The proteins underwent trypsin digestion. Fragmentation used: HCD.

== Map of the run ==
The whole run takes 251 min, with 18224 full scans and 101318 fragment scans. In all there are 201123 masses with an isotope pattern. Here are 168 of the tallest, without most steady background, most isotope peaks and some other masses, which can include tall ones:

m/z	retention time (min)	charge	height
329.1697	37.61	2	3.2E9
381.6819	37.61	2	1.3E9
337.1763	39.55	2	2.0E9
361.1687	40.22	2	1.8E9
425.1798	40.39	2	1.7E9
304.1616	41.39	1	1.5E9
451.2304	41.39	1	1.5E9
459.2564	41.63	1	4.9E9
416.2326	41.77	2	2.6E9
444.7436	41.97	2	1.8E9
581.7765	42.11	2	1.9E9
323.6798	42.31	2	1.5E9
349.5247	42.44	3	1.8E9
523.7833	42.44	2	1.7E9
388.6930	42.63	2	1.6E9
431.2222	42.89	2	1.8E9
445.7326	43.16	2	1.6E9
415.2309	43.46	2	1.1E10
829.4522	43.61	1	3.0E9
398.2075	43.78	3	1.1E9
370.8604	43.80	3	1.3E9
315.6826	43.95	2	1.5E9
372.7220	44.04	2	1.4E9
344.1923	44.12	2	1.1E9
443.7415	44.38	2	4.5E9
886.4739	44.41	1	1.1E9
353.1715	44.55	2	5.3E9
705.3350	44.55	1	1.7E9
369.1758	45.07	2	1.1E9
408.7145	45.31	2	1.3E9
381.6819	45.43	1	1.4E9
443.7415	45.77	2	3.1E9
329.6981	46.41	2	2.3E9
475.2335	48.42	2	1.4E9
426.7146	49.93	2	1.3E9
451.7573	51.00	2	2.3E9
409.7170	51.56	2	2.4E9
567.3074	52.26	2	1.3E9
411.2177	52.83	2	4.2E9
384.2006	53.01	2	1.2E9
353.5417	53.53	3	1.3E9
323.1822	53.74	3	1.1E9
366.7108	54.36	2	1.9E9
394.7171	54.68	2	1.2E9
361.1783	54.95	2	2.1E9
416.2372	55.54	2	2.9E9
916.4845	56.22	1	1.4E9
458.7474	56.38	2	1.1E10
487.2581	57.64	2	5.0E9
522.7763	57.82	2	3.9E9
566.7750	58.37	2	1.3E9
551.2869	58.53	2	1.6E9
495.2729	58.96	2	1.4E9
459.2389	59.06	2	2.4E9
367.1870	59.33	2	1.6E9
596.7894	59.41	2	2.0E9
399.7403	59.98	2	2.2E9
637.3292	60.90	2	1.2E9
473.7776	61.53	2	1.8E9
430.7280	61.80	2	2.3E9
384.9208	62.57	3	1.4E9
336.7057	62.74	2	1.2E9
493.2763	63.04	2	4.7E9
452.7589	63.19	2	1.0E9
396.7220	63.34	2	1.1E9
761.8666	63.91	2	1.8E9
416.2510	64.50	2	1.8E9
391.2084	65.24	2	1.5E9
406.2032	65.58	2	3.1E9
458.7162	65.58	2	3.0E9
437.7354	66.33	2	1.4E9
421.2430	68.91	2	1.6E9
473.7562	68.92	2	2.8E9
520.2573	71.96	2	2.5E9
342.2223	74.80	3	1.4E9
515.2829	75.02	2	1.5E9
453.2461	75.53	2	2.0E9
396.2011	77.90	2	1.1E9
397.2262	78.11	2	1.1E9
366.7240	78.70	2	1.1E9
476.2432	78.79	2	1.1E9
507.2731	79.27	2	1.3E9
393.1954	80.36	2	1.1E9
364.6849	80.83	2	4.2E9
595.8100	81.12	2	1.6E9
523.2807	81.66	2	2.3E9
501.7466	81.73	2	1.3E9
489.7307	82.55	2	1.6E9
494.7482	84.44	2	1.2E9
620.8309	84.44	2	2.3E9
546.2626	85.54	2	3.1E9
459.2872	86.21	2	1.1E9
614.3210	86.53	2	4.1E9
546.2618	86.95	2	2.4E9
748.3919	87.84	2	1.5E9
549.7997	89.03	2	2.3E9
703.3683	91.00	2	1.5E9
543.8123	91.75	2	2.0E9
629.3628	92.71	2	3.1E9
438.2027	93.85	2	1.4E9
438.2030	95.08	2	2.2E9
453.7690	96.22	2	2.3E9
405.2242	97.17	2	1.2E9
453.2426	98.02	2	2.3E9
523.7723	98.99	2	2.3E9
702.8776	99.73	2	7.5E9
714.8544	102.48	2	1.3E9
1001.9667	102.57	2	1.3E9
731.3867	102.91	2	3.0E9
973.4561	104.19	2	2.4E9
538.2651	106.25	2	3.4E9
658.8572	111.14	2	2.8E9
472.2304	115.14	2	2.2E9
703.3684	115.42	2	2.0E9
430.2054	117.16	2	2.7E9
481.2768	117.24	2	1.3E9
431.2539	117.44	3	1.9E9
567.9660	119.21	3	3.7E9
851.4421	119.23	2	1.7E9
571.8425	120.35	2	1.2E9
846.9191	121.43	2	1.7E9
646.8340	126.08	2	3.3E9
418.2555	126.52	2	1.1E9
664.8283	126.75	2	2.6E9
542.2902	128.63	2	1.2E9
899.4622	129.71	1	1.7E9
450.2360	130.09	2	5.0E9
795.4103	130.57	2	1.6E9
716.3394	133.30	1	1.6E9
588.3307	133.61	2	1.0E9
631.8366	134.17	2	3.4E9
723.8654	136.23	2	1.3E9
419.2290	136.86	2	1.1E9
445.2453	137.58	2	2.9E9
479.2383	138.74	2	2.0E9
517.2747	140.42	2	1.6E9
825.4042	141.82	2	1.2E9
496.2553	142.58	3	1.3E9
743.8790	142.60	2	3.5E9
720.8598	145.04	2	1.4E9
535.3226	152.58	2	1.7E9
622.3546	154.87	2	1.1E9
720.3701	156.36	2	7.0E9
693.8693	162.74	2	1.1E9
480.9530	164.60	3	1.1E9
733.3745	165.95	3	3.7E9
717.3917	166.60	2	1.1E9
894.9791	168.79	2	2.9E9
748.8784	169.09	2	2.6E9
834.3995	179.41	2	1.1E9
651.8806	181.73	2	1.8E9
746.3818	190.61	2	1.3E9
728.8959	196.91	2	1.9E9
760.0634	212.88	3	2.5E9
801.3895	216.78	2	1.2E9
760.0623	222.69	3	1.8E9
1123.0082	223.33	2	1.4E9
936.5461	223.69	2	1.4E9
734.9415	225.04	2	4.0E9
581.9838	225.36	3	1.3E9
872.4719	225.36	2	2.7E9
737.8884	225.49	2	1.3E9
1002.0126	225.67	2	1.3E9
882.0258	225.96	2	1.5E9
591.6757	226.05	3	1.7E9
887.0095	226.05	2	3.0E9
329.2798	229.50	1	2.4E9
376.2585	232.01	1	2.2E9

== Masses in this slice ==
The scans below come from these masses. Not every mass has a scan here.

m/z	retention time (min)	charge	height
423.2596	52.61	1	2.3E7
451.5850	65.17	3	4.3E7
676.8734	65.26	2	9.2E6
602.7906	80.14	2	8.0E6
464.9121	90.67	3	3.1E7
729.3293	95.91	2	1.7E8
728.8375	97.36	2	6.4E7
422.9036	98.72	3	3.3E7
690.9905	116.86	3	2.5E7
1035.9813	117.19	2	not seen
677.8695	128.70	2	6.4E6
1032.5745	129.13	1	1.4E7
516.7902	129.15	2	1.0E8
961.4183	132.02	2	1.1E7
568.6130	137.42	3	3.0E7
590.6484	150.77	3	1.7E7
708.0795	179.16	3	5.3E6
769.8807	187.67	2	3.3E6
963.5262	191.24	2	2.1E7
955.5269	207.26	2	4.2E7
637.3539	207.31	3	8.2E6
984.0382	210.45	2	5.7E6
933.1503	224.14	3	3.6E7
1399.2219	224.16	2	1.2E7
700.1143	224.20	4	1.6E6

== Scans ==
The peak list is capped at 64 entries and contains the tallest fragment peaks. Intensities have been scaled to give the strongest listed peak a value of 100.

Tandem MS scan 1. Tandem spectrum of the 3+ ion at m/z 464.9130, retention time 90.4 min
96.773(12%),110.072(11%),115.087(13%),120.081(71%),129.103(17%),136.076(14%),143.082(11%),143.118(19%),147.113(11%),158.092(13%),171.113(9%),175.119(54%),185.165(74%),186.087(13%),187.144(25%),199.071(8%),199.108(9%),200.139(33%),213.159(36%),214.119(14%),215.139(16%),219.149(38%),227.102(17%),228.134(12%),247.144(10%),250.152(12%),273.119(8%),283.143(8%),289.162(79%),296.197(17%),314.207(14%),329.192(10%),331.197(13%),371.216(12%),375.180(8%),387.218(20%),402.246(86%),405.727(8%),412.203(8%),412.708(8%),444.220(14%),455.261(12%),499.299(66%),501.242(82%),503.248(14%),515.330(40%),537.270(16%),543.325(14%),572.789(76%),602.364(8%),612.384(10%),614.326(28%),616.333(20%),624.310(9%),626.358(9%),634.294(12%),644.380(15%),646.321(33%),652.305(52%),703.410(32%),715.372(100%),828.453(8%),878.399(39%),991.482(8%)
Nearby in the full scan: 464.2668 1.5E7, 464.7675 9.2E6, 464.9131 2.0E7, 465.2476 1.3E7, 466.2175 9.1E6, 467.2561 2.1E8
Top hit: VADHTGAPEILGGR (confidence 99%)
Assignments: 110.072: imm H, 143.118: a_2, 158.092: y_1-NH3, 171.113: b_2, 175.119: y_1, 228.134: int(LGG), 289.162: y_3, 371.216: y_7²⁺, 375.180: b_8²⁺, 402.246: y_4, 515.330: y_5, 624.310: a_7, 626.358: y_6-H2O, 634.294: b_7-H2O, 652.305: b_7, 878.399: b_9, 991.482: b_10

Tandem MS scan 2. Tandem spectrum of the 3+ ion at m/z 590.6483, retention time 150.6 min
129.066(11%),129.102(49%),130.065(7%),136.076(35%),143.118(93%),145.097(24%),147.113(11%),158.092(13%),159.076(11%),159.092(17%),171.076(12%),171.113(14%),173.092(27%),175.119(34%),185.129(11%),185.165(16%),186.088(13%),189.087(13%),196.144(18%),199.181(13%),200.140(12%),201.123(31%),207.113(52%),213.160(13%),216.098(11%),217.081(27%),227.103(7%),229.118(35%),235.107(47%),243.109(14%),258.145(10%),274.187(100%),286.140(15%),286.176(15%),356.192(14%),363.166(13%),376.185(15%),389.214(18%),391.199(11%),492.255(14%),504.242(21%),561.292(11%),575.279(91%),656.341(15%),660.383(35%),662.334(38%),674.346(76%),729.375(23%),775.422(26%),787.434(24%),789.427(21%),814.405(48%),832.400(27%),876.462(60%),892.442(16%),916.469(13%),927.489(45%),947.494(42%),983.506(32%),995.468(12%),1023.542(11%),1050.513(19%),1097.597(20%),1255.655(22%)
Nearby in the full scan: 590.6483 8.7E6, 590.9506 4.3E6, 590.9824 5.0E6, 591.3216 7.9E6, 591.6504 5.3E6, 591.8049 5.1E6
Top hit: (+57.02)-IDTKPELEIVADDVR (confidence 85%)
Assignments: 143.118: a_1, 158.092: y_1-NH3, 171.113: b_1, 175.119: y_1, 258.145: b_4²⁺, 274.187: y_2, 286.140: b_2, 389.214: y_3, 492.255: b_8²⁺, 504.242: y_4, 575.279: y_5, 656.341: y_6-H2O, 674.346: y_6, 787.434: y_7, 916.469: y_8, 983.506: b_8, 1255.655: y_11

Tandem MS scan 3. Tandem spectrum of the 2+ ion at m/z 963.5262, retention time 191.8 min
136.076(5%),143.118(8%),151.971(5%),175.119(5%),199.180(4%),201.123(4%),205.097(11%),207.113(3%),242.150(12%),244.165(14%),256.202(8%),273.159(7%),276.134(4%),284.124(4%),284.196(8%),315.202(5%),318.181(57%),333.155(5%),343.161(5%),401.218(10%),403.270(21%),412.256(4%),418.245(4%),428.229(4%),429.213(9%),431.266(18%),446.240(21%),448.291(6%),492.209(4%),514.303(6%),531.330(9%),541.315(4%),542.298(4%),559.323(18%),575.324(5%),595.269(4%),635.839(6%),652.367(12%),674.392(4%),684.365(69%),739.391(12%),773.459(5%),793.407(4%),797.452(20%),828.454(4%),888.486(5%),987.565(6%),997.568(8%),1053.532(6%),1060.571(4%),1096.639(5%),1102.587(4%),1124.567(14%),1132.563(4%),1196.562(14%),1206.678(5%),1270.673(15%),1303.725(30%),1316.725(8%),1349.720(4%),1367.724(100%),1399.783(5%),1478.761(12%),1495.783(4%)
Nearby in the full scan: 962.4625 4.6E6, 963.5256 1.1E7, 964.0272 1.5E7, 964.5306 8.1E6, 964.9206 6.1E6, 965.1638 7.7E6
Top hit: FGLIQPPADVDVVM(+15.99)IAPK (confidence 99%)
Assignments: 205.097: b_2, 242.150: int(IQ), 244.165: y_2, 284.124: int(PAD), 284.196: int(GLI), 315.202: y_3, 318.181: b_3, 403.270: a_4, 412.256: int(GLIQ), 431.266: b_4, 531.330: a_5, 541.315: b_5-H2O, 542.298: b_5-NH3, 559.323: b_5, 575.324: y_5, 595.269: int(PPADVD), 635.839: y_12²⁺, 652.367: y_13-CH4SO²⁺, 674.392: y_6, 684.365: y_13²⁺, 739.391: y_14-H2O²⁺, 773.459: y_7, 888.486: y_8, 1102.587: y_10, 1206.678: y_12-CH4SO, 1270.673: y_12, 1303.725: y_13-CH4SO, 1349.720: y_13-H2O, 1367.724: y_13, 1478.761: y_14-NH3, 1495.783: y_14

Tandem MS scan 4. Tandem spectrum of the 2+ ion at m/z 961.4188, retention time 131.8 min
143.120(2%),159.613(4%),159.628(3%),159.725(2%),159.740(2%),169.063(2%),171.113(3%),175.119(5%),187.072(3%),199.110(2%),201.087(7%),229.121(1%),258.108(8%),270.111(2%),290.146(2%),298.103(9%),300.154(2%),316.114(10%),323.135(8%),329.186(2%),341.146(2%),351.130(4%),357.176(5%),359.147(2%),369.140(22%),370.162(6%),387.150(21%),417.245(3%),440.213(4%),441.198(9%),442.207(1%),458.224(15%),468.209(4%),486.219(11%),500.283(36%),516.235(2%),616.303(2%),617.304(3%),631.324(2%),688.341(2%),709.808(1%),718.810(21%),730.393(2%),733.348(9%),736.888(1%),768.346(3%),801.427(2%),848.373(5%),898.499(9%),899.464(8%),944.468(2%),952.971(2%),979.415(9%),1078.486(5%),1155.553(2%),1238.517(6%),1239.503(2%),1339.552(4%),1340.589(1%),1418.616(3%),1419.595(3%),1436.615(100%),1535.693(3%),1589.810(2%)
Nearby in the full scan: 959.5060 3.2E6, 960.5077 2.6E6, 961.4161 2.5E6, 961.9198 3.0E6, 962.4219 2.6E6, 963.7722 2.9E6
Top hit: EGEAVPTC(+57.02)VMDSNDLER (confidence 99%)
Assignments: 169.063: b_2-H2O, 171.113: int(AV), 175.119: y_1, 187.072: b_2, 201.087: int(EA), 258.108: int(GEA), 298.103: b_3-H2O, 300.154: int(EAV), 316.114: b_3, 357.176: int(GEAV), 369.140: b_4-H2O, 387.150: b_4, 417.245: y_3, 458.224: a_5, 468.209: b_5-H2O, 486.219: b_5, 709.808: y_12-H2O²⁺, 718.810: y_12²⁺, 733.348: y_6, 768.346: y_13²⁺, 848.373: y_7, 979.415: y_8, 1078.486: y_9, 1238.517: y_10, 1339.552: y_11, 1418.616: y_12-H2O, 1419.595: y_12-NH3, 1436.615: y_12, 1535.693: y_13

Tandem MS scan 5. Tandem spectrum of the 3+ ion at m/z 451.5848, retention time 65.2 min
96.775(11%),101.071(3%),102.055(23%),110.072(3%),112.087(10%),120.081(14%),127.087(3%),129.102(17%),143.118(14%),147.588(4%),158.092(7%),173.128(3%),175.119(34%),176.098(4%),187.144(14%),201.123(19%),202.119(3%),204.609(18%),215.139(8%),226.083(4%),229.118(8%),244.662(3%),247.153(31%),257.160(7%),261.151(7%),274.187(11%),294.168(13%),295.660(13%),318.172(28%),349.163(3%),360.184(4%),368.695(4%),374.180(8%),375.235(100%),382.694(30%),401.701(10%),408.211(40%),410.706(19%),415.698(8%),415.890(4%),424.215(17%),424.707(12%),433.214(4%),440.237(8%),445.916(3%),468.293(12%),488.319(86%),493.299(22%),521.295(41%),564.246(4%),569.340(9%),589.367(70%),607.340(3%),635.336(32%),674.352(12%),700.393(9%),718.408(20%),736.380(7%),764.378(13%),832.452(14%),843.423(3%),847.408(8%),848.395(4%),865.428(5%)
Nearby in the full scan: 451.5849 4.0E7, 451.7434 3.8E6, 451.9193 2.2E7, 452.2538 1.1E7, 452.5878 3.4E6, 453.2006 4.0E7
Top hit: RHGGLNQ(+0.98)TITVR (confidence 99%)
Assignments: 110.072: imm H, 112.087: imm R-NH3, 147.588: b_2²⁺, 158.092: y_1-NH3, 173.128: int(TV-CO), 175.119: y_1, 176.098: b_3²⁺, 187.144: int(TI-CO), 201.123: int(TV), 204.609: b_4²⁺, 215.139: int(TI), 244.662: y_4²⁺, 257.160: y_2-NH3, 261.151: b_5²⁺, 274.187: y_2, 294.168: b_2, 318.172: b_6²⁺, 374.180: b_7-NH3²⁺, 375.235: y_3, 382.694: b_7²⁺, 408.211: b_4, 424.215: b_8-H2O²⁺, 424.707: b_8-NH3²⁺, 433.214: b_8²⁺, 488.319: y_4, 493.299: a_5, 521.295: b_5, 589.367: y_5, 607.340: a_6, 635.336: b_6, 700.393: y_6-H2O, 718.408: y_6, 736.380: a_7, 764.378: b_7, 832.452: y_7, 848.395: b_8-NH3, 865.428: b_8

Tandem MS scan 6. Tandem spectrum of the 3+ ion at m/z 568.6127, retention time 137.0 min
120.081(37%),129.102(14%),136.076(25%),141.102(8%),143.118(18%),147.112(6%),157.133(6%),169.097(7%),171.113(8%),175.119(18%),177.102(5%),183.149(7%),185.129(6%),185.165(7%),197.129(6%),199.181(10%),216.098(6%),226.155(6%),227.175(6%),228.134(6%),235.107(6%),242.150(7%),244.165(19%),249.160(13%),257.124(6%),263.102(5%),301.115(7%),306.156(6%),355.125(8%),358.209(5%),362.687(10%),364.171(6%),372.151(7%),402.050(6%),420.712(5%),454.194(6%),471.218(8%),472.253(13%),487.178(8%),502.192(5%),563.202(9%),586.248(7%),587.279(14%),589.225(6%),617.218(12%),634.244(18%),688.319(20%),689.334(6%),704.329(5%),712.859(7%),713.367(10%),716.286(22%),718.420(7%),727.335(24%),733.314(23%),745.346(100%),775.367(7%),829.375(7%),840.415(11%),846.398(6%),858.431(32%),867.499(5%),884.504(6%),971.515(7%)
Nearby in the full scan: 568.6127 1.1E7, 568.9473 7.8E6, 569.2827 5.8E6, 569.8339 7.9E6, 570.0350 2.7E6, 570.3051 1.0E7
Top hit: not identified

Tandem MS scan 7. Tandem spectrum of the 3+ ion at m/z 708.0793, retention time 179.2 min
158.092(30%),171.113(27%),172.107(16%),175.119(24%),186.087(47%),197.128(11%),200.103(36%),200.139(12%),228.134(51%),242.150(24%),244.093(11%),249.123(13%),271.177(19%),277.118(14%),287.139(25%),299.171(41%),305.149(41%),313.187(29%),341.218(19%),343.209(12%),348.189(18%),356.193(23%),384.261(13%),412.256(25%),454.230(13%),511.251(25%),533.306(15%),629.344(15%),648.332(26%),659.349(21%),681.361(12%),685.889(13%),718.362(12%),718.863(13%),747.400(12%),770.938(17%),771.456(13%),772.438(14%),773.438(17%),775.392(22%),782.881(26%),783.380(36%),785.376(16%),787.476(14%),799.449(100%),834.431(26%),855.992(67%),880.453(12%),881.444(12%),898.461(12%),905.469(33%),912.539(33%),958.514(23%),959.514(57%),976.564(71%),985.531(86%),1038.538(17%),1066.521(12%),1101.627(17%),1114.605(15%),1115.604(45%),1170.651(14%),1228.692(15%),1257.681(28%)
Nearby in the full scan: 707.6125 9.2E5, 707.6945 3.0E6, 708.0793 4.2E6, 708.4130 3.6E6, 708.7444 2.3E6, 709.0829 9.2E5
Top hit: AVGALIGGLITGKPVTTTEPAR (confidence 99%)
Assignments: 158.092: y_1-NH3, 171.113: b_2, 172.107: y_3²⁺, 175.119: y_1, 200.139: a_3, 228.134: b_3, 242.150: int(GAL), 271.177: a_4, 299.171: b_4, 341.218: int(VGAL), 343.209: y_3, 384.261: a_5, 412.256: b_5, 629.344: y_12²⁺, 685.889: y_13²⁺, 770.938: y_15²⁺, 775.392: y_7, 799.449: y_16²⁺, 855.992: y_17²⁺, 912.539: y_18²⁺, 976.564: y_20²⁺, 1257.681: y_12

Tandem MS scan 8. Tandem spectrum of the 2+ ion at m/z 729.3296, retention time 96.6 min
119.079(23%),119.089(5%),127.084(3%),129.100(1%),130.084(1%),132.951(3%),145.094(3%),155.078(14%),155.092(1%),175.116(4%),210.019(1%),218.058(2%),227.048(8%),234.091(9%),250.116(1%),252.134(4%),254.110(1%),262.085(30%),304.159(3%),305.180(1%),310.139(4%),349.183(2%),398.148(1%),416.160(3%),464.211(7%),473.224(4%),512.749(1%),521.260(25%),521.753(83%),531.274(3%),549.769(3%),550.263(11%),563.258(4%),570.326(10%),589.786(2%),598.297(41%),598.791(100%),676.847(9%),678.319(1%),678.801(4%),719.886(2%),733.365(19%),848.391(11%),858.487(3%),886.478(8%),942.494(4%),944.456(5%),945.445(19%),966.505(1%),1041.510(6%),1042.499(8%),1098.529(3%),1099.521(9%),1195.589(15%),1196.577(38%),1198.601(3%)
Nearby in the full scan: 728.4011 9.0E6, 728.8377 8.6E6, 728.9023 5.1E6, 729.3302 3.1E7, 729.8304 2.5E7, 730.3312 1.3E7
Top hit: TC(+57.02)PGPPN(+0.98)GIC(+57.02)VER (confidence 99%)
Assignments: 175.116: y_1, 234.091: a_2, 252.134: int(PGP), 262.085: b_2, 304.159: y_2, 310.139: int(PPN(+0.98)), 398.148: b_4-H2O, 416.160: b_4, 464.211: int(PGPPN(+0.98)), 473.224: y_8²⁺, 512.749: y_9-H2O²⁺, 521.753: y_9²⁺, 550.263: y_10²⁺, 563.258: y_4, 589.786: y_11-H2O²⁺, 598.791: y_11²⁺, 678.801: y_12²⁺, 733.365: y_6, 848.391: y_7, 945.445: y_8, 1042.499: y_9, 1099.521: y_10, 1196.577: y_11

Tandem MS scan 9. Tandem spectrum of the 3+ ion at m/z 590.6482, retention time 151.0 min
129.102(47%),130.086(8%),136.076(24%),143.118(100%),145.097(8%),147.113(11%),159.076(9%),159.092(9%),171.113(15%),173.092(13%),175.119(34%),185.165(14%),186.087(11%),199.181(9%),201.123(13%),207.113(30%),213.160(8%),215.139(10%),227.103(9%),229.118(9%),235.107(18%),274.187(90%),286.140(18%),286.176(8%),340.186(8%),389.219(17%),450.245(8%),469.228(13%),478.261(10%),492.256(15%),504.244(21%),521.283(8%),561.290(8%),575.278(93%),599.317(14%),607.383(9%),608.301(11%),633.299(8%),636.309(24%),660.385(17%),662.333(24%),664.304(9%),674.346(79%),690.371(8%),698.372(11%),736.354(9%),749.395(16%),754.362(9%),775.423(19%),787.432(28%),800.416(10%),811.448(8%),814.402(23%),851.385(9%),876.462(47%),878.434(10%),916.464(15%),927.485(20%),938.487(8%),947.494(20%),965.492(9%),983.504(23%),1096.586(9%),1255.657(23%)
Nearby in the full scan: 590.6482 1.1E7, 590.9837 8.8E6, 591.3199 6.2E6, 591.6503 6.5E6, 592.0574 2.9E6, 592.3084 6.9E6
The same precursor as scan 2 and at about the same time. The peaks in common include that scan's y_1, y_2, y_3, y_4, y_5, y_6, y_7 and y_11.
Top hit: (+57.02)-IDTKPELEIVADDVR (confidence 85%)
Assignments: 143.118: a_1, 171.113: b_1, 175.119: y_1, 185.165: int(IV-CO), 213.160: int(IV), 227.103: int(PE), 274.187: y_2, 286.140: b_2, 340.186: int(PEL), 389.219: y_3, 469.228: int(PELE), 492.256: b_8²⁺, 504.244: y_4, 575.278: y_5, 674.346: y_6, 787.432: y_7, 800.416: y_14²⁺, 965.492: b_8-H2O, 983.504: b_8, 1096.586: b_9, 1255.657: y_11

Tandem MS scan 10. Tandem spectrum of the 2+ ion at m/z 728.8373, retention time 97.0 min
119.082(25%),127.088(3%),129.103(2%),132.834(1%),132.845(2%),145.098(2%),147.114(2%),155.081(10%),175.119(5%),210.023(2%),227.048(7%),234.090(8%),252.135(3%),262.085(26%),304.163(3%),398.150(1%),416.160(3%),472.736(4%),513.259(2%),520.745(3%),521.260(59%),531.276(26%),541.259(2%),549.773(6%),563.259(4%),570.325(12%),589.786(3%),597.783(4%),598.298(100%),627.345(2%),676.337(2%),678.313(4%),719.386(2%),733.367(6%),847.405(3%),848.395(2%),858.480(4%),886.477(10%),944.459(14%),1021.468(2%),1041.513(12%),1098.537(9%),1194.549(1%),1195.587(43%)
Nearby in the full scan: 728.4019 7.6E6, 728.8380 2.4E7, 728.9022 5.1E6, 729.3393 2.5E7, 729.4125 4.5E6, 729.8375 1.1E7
Relative to scan 8, this peptide measures about 0.98 Da lighter. The peaks in common include that scan's b_2, b_4, y_1, y_2, y_4 and y_6. Shifted by that mass, divided by the ion's charge: scan 8's y_7 to 847.405, y_8 to 944.459, y_8²⁺ to 472.736, y_9 to 1041.513, y_9²⁺ to 521.260.
Top hit: TC(+57.02)PGPPNGIC(+57.02)VER (confidence 99%)
Assignments: 127.088: int(PG-CO), 155.081: int(PG), 175.119: y_1, 234.090: a_2, 252.135: int(PGP), 262.085: b_2, 304.163: y_2, 398.150: b_4-H2O, 416.160: b_4, 472.736: y_8²⁺, 521.260: y_9²⁺, 541.259: y_10-NH3²⁺, 549.773: y_10²⁺, 563.259: y_4, 589.786: y_11-NH3²⁺, 598.298: y_11²⁺, 678.313: y_12²⁺, 733.367: y_6, 847.405: y_7, 944.459: y_8, 1041.513: y_9, 1098.537: y_10, 1195.587: y_11

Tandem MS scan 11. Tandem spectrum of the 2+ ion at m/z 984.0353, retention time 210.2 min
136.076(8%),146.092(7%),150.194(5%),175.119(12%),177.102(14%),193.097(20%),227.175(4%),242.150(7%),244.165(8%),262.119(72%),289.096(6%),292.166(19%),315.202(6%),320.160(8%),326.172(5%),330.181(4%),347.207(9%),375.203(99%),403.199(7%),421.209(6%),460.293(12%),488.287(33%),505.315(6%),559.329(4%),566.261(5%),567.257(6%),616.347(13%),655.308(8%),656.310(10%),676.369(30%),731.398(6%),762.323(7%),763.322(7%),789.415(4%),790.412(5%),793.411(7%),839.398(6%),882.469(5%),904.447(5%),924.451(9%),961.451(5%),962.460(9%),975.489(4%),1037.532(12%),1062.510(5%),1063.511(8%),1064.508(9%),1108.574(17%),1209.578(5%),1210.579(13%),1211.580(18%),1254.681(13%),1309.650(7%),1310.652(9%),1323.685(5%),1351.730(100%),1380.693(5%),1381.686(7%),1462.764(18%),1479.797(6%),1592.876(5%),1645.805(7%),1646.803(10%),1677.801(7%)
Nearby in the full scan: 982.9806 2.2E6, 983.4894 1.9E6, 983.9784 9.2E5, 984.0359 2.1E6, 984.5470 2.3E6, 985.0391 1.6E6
Top hit: (+57.02)-FGLIQPPADVDVVMIAPK (confidence 40%)
Assignments: 177.102: a_1, 227.175: int(LI), 242.150: int(IQ), 244.165: y_2, 262.119: b_2, 315.202: y_3, 347.207: a_3, 375.203: b_3, 460.293: a_4, 488.287: b_4, 559.329: y_5, 616.347: b_5, 676.369: y_13²⁺, 731.398: y_14-H2O²⁺, 1254.681: y_12, 1351.730: y_13, 1462.764: y_14-NH3, 1479.797: y_14, 1592.876: y_15

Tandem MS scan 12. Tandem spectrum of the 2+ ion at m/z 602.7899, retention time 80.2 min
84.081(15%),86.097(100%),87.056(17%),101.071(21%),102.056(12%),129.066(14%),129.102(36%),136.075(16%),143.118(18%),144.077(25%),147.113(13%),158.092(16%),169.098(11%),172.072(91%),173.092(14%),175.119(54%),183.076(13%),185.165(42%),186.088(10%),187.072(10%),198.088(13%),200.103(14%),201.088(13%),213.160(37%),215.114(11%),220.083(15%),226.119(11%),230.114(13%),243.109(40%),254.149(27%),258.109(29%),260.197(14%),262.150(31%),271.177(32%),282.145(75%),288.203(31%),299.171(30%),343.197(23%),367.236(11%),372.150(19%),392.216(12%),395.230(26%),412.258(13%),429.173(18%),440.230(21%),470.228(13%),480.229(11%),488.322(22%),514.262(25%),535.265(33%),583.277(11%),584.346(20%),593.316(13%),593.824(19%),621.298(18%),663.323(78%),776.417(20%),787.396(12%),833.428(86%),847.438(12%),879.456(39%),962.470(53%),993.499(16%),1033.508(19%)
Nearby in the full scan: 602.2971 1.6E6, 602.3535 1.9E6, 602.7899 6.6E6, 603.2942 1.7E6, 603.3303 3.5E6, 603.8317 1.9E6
Top hit: (+57.02)-GGAEGIQC(+57.02)LSR (confidence 75%)
Assignments: 86.097: imm L/I, 87.056: a_1, 101.071: imm Q, 102.056: imm E, 129.066: int(GA), 144.077: a_2, 158.092: y_1-NH3, 172.072: b_2, 173.092: int(AE-CO), 175.119: y_1, 183.076: int(AE-H2O), 187.072: int(EG), 201.088: int(AE), 215.114: a_3, 243.109: b_3, 258.109: int(GAE), 262.150: y_2, 299.171: int(GIQ), 372.150: b_4, 429.173: b_5, 535.265: y_4, 663.323: y_5, 833.428: y_7, 962.470: y_8, 1033.508: y_9

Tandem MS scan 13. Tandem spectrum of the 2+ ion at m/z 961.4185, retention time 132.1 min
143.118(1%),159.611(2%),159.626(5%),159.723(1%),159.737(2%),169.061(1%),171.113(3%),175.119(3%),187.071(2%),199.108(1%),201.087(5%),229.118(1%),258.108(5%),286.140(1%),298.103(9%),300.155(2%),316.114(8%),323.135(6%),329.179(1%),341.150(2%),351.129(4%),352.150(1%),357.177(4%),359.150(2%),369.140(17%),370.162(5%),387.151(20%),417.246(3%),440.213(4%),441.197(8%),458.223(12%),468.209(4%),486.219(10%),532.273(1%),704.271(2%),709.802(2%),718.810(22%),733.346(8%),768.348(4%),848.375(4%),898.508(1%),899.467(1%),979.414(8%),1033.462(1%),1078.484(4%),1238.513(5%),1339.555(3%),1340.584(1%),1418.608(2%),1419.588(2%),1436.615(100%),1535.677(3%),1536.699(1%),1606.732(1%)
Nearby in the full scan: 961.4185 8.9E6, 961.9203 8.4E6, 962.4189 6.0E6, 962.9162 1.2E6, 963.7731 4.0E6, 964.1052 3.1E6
Same precursor as scan 4 and at about the same time. The peaks in common include scan 4's y_8, y_9, y_10, y_11, y_12, y_12²⁺, y_13 and y_13²⁺.
Top hit: EGEAVPTC(+57.02)VMDSNDLER (confidence 99%)
Assignments: 143.118: int(AV-CO), 169.061: b_2-H2O, 171.113: int(AV), 175.119: y_1, 187.071: b_2, 199.108: int(PT), 201.087: int(EA), 229.118: int(DL), 258.108: int(GEA), 298.103: b_3-H2O, 300.155: int(EAV), 316.114: b_3, 357.177: int(GEAV), 369.140: b_4-H2O, 387.151: b_4, 417.246: y_3, 458.223: a_5, 468.209: b_5-H2O, 486.219: b_5, 532.273: y_4, 704.271: int(PTC(+57.02)VMD), 709.802: y_12-H2O²⁺, 718.810: y_12²⁺, 733.346: y_6, 768.348: y_13²⁺, 848.375: y_7, 979.414: y_8, 1078.484: y_9, 1238.513: y_10, 1339.555: y_11, 1418.608: y_12-H2O, 1419.588: y_12-NH3, 1436.615: y_12, 1535.677: y_13, 1606.732: y_14

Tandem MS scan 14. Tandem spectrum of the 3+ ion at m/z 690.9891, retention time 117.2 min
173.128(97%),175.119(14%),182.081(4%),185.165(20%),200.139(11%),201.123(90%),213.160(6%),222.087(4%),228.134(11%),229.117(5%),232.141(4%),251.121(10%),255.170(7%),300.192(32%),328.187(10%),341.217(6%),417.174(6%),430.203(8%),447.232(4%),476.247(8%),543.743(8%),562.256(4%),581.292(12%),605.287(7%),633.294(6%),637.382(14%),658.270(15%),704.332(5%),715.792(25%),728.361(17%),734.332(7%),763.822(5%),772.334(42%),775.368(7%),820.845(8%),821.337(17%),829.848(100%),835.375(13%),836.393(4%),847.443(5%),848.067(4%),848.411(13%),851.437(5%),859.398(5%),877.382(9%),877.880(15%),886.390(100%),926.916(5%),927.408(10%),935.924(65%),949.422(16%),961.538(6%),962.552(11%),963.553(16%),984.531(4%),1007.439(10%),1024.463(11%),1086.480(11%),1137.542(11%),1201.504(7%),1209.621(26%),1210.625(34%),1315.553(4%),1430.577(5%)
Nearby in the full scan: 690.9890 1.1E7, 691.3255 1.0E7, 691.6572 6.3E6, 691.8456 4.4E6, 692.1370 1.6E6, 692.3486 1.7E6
Top hit: SLVIDIDNDHNTEETAER (confidence 99%)
Assignments: 173.128: a_2, 175.119: y_1, 185.165: int(LV-CO), 201.123: b_2, 213.160: int(LV), 229.117: int(ID), 300.192: b_3, 328.187: int(VID), 476.247: y_4, 543.743: y_9²⁺, 605.287: y_5, 715.792: y_12²⁺, 734.332: y_6, 763.822: y_13-NH3²⁺, 772.334: y_13²⁺, 820.845: y_14-H2O²⁺, 821.337: y_14-NH3²⁺, 829.848: y_14²⁺, 835.375: y_7, 877.382: y_15-H2O²⁺, 877.880: y_15-NH3²⁺, 886.390: y_15²⁺, 926.916: y_16-H2O²⁺, 927.408: y_16-NH3²⁺, 935.924: y_16²⁺, 949.422: y_8, 1086.480: y_9, 1201.504: y_10, 1315.553: y_11, 1430.577: y_12

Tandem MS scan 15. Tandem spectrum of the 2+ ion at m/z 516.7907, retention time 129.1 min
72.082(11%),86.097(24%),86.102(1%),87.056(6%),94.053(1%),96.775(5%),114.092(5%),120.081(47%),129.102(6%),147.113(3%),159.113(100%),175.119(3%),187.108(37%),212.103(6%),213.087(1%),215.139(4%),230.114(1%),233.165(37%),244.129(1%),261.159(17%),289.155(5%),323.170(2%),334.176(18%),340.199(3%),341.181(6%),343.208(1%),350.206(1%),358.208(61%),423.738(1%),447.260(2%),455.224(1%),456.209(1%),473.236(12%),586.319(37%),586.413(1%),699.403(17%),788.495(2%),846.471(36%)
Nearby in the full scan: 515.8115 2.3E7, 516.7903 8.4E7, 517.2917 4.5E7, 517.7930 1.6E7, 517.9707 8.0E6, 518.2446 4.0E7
Top hit: SVFIIDPNK (confidence 99%)
Assignments: 72.082: imm V, 86.097: imm L/I, 87.056: imm N, 120.081: imm F, 129.102: y_1-H2O, 147.113: y_1, 159.113: a_2, 187.108: b_2, 212.103: int(PN), 213.087: int(DP), 244.129: y_2-NH3, 261.159: y_2, 334.176: b_3, 340.199: y_3-H2O, 341.181: y_3-NH3, 350.206: y_6²⁺, 358.208: y_3, 423.738: y_7²⁺, 447.260: b_4, 455.224: y_4-H2O, 456.209: y_4-NH3, 473.236: y_4, 586.319: y_5, 699.403: y_6, 846.471: y_7

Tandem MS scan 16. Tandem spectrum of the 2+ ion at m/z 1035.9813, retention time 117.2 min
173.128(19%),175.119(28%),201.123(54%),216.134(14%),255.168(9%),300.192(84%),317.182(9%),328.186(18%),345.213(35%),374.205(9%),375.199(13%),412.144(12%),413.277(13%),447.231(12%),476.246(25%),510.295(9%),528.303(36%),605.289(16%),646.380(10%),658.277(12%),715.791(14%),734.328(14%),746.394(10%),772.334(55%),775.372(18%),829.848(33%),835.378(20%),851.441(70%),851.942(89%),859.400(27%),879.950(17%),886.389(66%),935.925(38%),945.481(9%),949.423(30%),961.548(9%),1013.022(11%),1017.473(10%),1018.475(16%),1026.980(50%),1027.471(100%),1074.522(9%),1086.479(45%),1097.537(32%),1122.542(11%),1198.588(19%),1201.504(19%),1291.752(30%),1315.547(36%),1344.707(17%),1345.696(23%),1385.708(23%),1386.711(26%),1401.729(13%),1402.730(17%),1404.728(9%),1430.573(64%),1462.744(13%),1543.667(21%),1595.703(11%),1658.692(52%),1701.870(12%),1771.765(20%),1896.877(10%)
The same neutral mass as scan 14, at another charge and at about the same time. Recurring here: that scan's y_10, y_11, y_12, y_12²⁺, y_13²⁺, y_14²⁺, y_15²⁺ and y_16²⁺.
Top hit: SLVIDIDNDHNTEETAER (confidence 99%)
Assignments: 173.128: a_2, 175.119: y_1, 201.123: b_2, 300.192: b_3, 328.186: int(VID), 375.199: y_3, 413.277: b_4, 476.246: y_4, 510.295: b_5-H2O, 528.303: b_5, 605.289: y_5, 658.277: y_11²⁺, 715.791: y_12²⁺, 734.328: y_6, 772.334: y_13²⁺, 829.848: y_14²⁺, 835.378: y_7, 886.389: y_15²⁺, 935.925: y_16²⁺, 949.423: y_8, 1026.980: parent-H2O²⁺, 1027.471: parent-NH3²⁺, 1086.479: y_9, 1122.542: b_10, 1201.504: y_10, 1315.547: y_11, 1430.573: y_12, 1543.667: y_13, 1595.703: b_14, 1658.692: y_14, 1771.765: y_15

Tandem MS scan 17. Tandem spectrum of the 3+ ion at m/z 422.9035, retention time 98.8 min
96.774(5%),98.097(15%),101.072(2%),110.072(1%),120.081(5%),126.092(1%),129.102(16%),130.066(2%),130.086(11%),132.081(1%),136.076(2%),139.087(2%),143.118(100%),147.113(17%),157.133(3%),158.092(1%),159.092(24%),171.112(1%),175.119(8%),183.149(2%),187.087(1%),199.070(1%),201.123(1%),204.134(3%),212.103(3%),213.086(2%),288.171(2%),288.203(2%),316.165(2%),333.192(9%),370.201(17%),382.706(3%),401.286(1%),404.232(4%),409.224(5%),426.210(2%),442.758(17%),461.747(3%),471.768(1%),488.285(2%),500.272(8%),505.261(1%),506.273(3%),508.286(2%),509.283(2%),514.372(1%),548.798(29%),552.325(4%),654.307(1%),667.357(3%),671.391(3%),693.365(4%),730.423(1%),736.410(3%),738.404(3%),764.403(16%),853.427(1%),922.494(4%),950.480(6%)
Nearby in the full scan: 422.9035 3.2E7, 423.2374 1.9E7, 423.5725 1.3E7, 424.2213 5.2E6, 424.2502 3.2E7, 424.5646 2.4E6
Top hit: (+57.02)-LPDGRPAVAWK (confidence 90%)
Assignments: 129.102: y_1-H2O, 130.086: y_1-NH3, 143.118: a_1, 147.113: y_1, 159.092: imm W, 171.112: b_1, 213.086: int(PD), 316.165: y_2-NH3, 333.192: y_2, 382.706: b_7²⁺, 404.232: y_3, 426.210: int(PDGR), 442.758: y_8²⁺, 500.272: y_9²⁺, 548.798: y_10²⁺, 671.391: y_6, 693.365: b_6, 736.410: a_7, 764.403: b_7

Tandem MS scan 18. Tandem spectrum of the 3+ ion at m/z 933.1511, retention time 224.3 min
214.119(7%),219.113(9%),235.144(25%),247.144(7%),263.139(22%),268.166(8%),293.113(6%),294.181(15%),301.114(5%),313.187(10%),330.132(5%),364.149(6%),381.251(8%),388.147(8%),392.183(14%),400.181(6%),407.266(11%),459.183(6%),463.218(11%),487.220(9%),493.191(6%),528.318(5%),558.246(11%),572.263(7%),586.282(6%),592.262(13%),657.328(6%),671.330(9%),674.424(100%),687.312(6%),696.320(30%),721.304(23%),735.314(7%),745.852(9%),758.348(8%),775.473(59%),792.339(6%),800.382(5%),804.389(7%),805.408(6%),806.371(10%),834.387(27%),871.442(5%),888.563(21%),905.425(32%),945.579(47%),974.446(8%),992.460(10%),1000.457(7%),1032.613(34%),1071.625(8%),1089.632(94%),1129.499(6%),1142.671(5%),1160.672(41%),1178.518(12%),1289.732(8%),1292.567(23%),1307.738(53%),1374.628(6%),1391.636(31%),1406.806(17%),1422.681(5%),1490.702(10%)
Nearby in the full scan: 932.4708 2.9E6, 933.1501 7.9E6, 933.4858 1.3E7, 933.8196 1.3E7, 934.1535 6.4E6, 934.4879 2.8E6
Top hit: VYEAEELASGENVVFAGSGITPGLLFK (confidence 99%)
Assignments: 214.119: int(NV), 219.113: int(FA), 235.144: a_2, 247.144: int(VF), 263.139: b_2, 268.166: int(PGL), 293.113: int(YE), 294.181: y_2, 301.114: int(GEN), 313.187: int(NVV), 330.132: int(EAE), 364.149: int(YEA), 381.251: int(PGLL), 388.147: int(SGEN), 392.183: b_3, 400.181: int(GENV), 407.266: y_3, 463.218: b_4, 493.191: int(YEAE), 528.318: int(PGLLF), 592.262: b_5, 674.424: y_6, 721.304: b_6, 775.473: y_7, 834.387: b_7, 888.563: y_8, 905.425: b_8, 945.579: y_9, 974.446: b_9-H2O, 992.460: b_9, 1032.613: y_10, 1071.625: y_11-H2O, 1089.632: y_11, 1160.672: y_12, 1178.518: b_11, 1289.732: y_13-H2O, 1292.567: b_12, 1307.738: y_13, 1391.636: b_13, 1406.806: y_14, 1490.702: b_14

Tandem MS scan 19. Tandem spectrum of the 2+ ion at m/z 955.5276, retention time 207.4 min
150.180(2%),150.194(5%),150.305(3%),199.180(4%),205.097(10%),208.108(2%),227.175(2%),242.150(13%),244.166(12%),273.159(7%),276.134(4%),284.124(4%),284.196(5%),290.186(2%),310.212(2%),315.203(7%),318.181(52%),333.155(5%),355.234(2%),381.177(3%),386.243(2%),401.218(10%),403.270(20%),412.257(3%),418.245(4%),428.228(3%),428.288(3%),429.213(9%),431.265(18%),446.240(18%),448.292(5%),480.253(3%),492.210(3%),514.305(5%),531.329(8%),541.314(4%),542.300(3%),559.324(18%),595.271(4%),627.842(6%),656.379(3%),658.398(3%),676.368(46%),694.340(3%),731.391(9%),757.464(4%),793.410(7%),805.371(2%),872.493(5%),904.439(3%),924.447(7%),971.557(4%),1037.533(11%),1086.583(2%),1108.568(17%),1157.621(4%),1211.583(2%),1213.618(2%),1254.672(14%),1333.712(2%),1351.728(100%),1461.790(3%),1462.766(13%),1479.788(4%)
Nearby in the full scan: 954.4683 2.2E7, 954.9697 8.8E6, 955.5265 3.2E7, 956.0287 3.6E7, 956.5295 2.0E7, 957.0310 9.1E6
Compared with scan 3, this peptide measures about 16.00 Da lighter. The peaks in common include scan 3's b_2, b_3, b_4, b_5, y_2 and y_3. Moved by the same mass: that scan's y_6 to 658.398, y_7 to 757.464, y_8 to 872.493, y_10 to 1086.583, y_12 to 1254.672.
Top hit: FGLIQPPADVDVVMIAPK (confidence 99%)
Assignments: 199.180: int(LI-CO), 205.097: b_2, 227.175: int(LI), 242.150: int(IQ), 244.166: y_2, 284.124: int(PAD), 284.196: int(GLI), 290.186: a_3, 315.203: y_3, 318.181: b_3, 355.234: int(LIQ), 381.177: int(PPAD), 403.270: a_4, 412.257: int(GLIQ), 428.288: y_4, 431.265: b_4, 531.329: a_5, 541.314: b_5-H2O, 542.300: b_5-NH3, 559.324: b_5, 595.271: int(PPADVD), 627.842: y_12²⁺, 656.379: b_6, 658.398: y_6, 676.368: y_13²⁺, 731.391: y_14-H2O²⁺, 757.464: y_7, 872.493: y_8, 971.557: y_9, 1086.583: y_10, 1157.621: y_11, 1254.672: y_12, 1333.712: b_13-H2O, 1351.728: b_13, 1461.790: y_14-H2O, 1462.766: y_14-NH3, 1479.788: y_14

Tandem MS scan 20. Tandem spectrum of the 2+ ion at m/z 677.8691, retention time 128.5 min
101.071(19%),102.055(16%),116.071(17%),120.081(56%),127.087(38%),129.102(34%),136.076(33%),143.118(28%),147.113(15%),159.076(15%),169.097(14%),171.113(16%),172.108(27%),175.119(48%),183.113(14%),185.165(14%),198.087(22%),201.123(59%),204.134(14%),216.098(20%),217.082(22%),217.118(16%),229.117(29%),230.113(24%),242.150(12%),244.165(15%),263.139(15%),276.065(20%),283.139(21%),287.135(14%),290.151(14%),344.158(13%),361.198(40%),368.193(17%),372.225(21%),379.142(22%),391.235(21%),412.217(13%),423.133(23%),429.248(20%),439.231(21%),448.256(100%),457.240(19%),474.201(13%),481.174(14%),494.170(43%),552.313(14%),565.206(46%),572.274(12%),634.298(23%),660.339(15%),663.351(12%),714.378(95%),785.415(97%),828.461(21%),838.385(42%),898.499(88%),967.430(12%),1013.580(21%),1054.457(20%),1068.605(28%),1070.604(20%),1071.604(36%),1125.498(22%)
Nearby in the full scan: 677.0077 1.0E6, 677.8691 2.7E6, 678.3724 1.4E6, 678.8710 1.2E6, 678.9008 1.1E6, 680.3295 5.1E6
Top hit: ASGAGLLAPEAIER (confidence 99%)
Assignments: 102.055: imm E, 159.076: b_2, 175.119: y_1, 198.087: b_3-H2O, 216.098: b_3, 242.150: int(AGL), 287.135: b_4, 344.158: b_5, 429.248: a_6, 439.231: b_6-H2O, 457.240: b_6, 552.313: b_7-H2O, 714.378: y_6, 785.415: y_7, 898.499: y_8, 1068.605: y_10

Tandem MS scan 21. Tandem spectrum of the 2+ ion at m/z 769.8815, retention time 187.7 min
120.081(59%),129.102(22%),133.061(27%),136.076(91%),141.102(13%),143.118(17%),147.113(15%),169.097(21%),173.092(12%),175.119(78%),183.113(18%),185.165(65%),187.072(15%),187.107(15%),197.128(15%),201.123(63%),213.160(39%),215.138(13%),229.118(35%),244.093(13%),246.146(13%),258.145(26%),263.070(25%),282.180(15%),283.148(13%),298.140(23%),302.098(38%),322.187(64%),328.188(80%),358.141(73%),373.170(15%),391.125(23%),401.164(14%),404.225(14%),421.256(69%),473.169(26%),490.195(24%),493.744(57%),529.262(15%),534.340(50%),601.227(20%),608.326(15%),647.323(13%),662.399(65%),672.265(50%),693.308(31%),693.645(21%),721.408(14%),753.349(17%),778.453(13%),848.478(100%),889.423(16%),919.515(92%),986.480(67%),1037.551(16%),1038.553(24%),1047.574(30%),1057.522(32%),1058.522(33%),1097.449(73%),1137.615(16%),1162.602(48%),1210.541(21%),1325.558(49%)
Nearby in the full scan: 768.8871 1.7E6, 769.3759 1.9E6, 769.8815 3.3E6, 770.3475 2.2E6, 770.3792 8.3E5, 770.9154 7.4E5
Top hit: EVM(+15.99)DQAWQIVFR with an M+1 precursor (confidence 99%)
Assignments: 120.081: imm F, 175.119: y_1, 185.165: int(IV-CO), 201.123: a_2, 213.160: int(IV), 229.118: b_2, 244.093: int(DQ), 263.070: int(M(+15.99)D), 322.187: y_2, 358.141: b_3-H2O, 391.125: int(M(+15.99)DQ), 404.225: y_3-NH3, 421.256: y_3, 473.169: b_4-H2O, 490.195: int(VM(+15.99)DQ), 534.340: y_4, 601.227: b_5-H2O, 662.399: y_5, 672.265: b_6-H2O, 848.478: y_6, 919.515: y_7, 1047.574: y_8, 1162.602: y_9

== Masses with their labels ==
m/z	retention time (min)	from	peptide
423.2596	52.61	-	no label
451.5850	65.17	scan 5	RHGGLNQ(+0.98)TITVR
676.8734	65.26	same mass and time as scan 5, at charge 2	RHGGLNQ(+0.98)TITVR
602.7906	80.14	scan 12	(+57.02)-GGAEGIQC(+57.02)LSR (uncertain)
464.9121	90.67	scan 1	VADHTGAPEILGGR
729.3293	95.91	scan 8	TC(+57.02)PGPPN(+0.98)GIC(+57.02)VER
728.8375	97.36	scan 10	TC(+57.02)PGPPNGIC(+57.02)VER
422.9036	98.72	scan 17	(+57.02)-LPDGRPAVAWK
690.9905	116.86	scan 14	SLVIDIDNDHNTEETAER
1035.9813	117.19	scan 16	SLVIDIDNDHNTEETAER
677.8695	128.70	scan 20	ASGAGLLAPEAIER
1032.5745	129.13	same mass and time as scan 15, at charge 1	SVFIIDPNK
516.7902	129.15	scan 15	SVFIIDPNK
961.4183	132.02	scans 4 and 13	EGEAVPTC(+57.02)VMDSNDLER
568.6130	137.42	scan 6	no label
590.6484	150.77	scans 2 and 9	(+57.02)-IDTKPELEIVADDVR
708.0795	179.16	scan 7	AVGALIGGLITGKPVTTTEPAR
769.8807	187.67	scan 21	EVM(+15.99)DQAWQIVFR with an M+1 precursor
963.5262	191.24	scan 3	FGLIQPPADVDVVM(+15.99)IAPK
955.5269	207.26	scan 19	FGLIQPPADVDVVMIAPK
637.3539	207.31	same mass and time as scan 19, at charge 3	FGLIQPPADVDVVMIAPK
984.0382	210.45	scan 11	(+57.02)-FGLIQPPADVDVVMIAPK (only a guess)
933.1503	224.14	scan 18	VYEAEELASGENVVFAGSGITPGLLFK
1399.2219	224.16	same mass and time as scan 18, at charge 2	VYEAEELASGENVVFAGSGITPGLLFK
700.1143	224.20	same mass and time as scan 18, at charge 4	VYEAEELASGENVVFAGSGITPGLLFK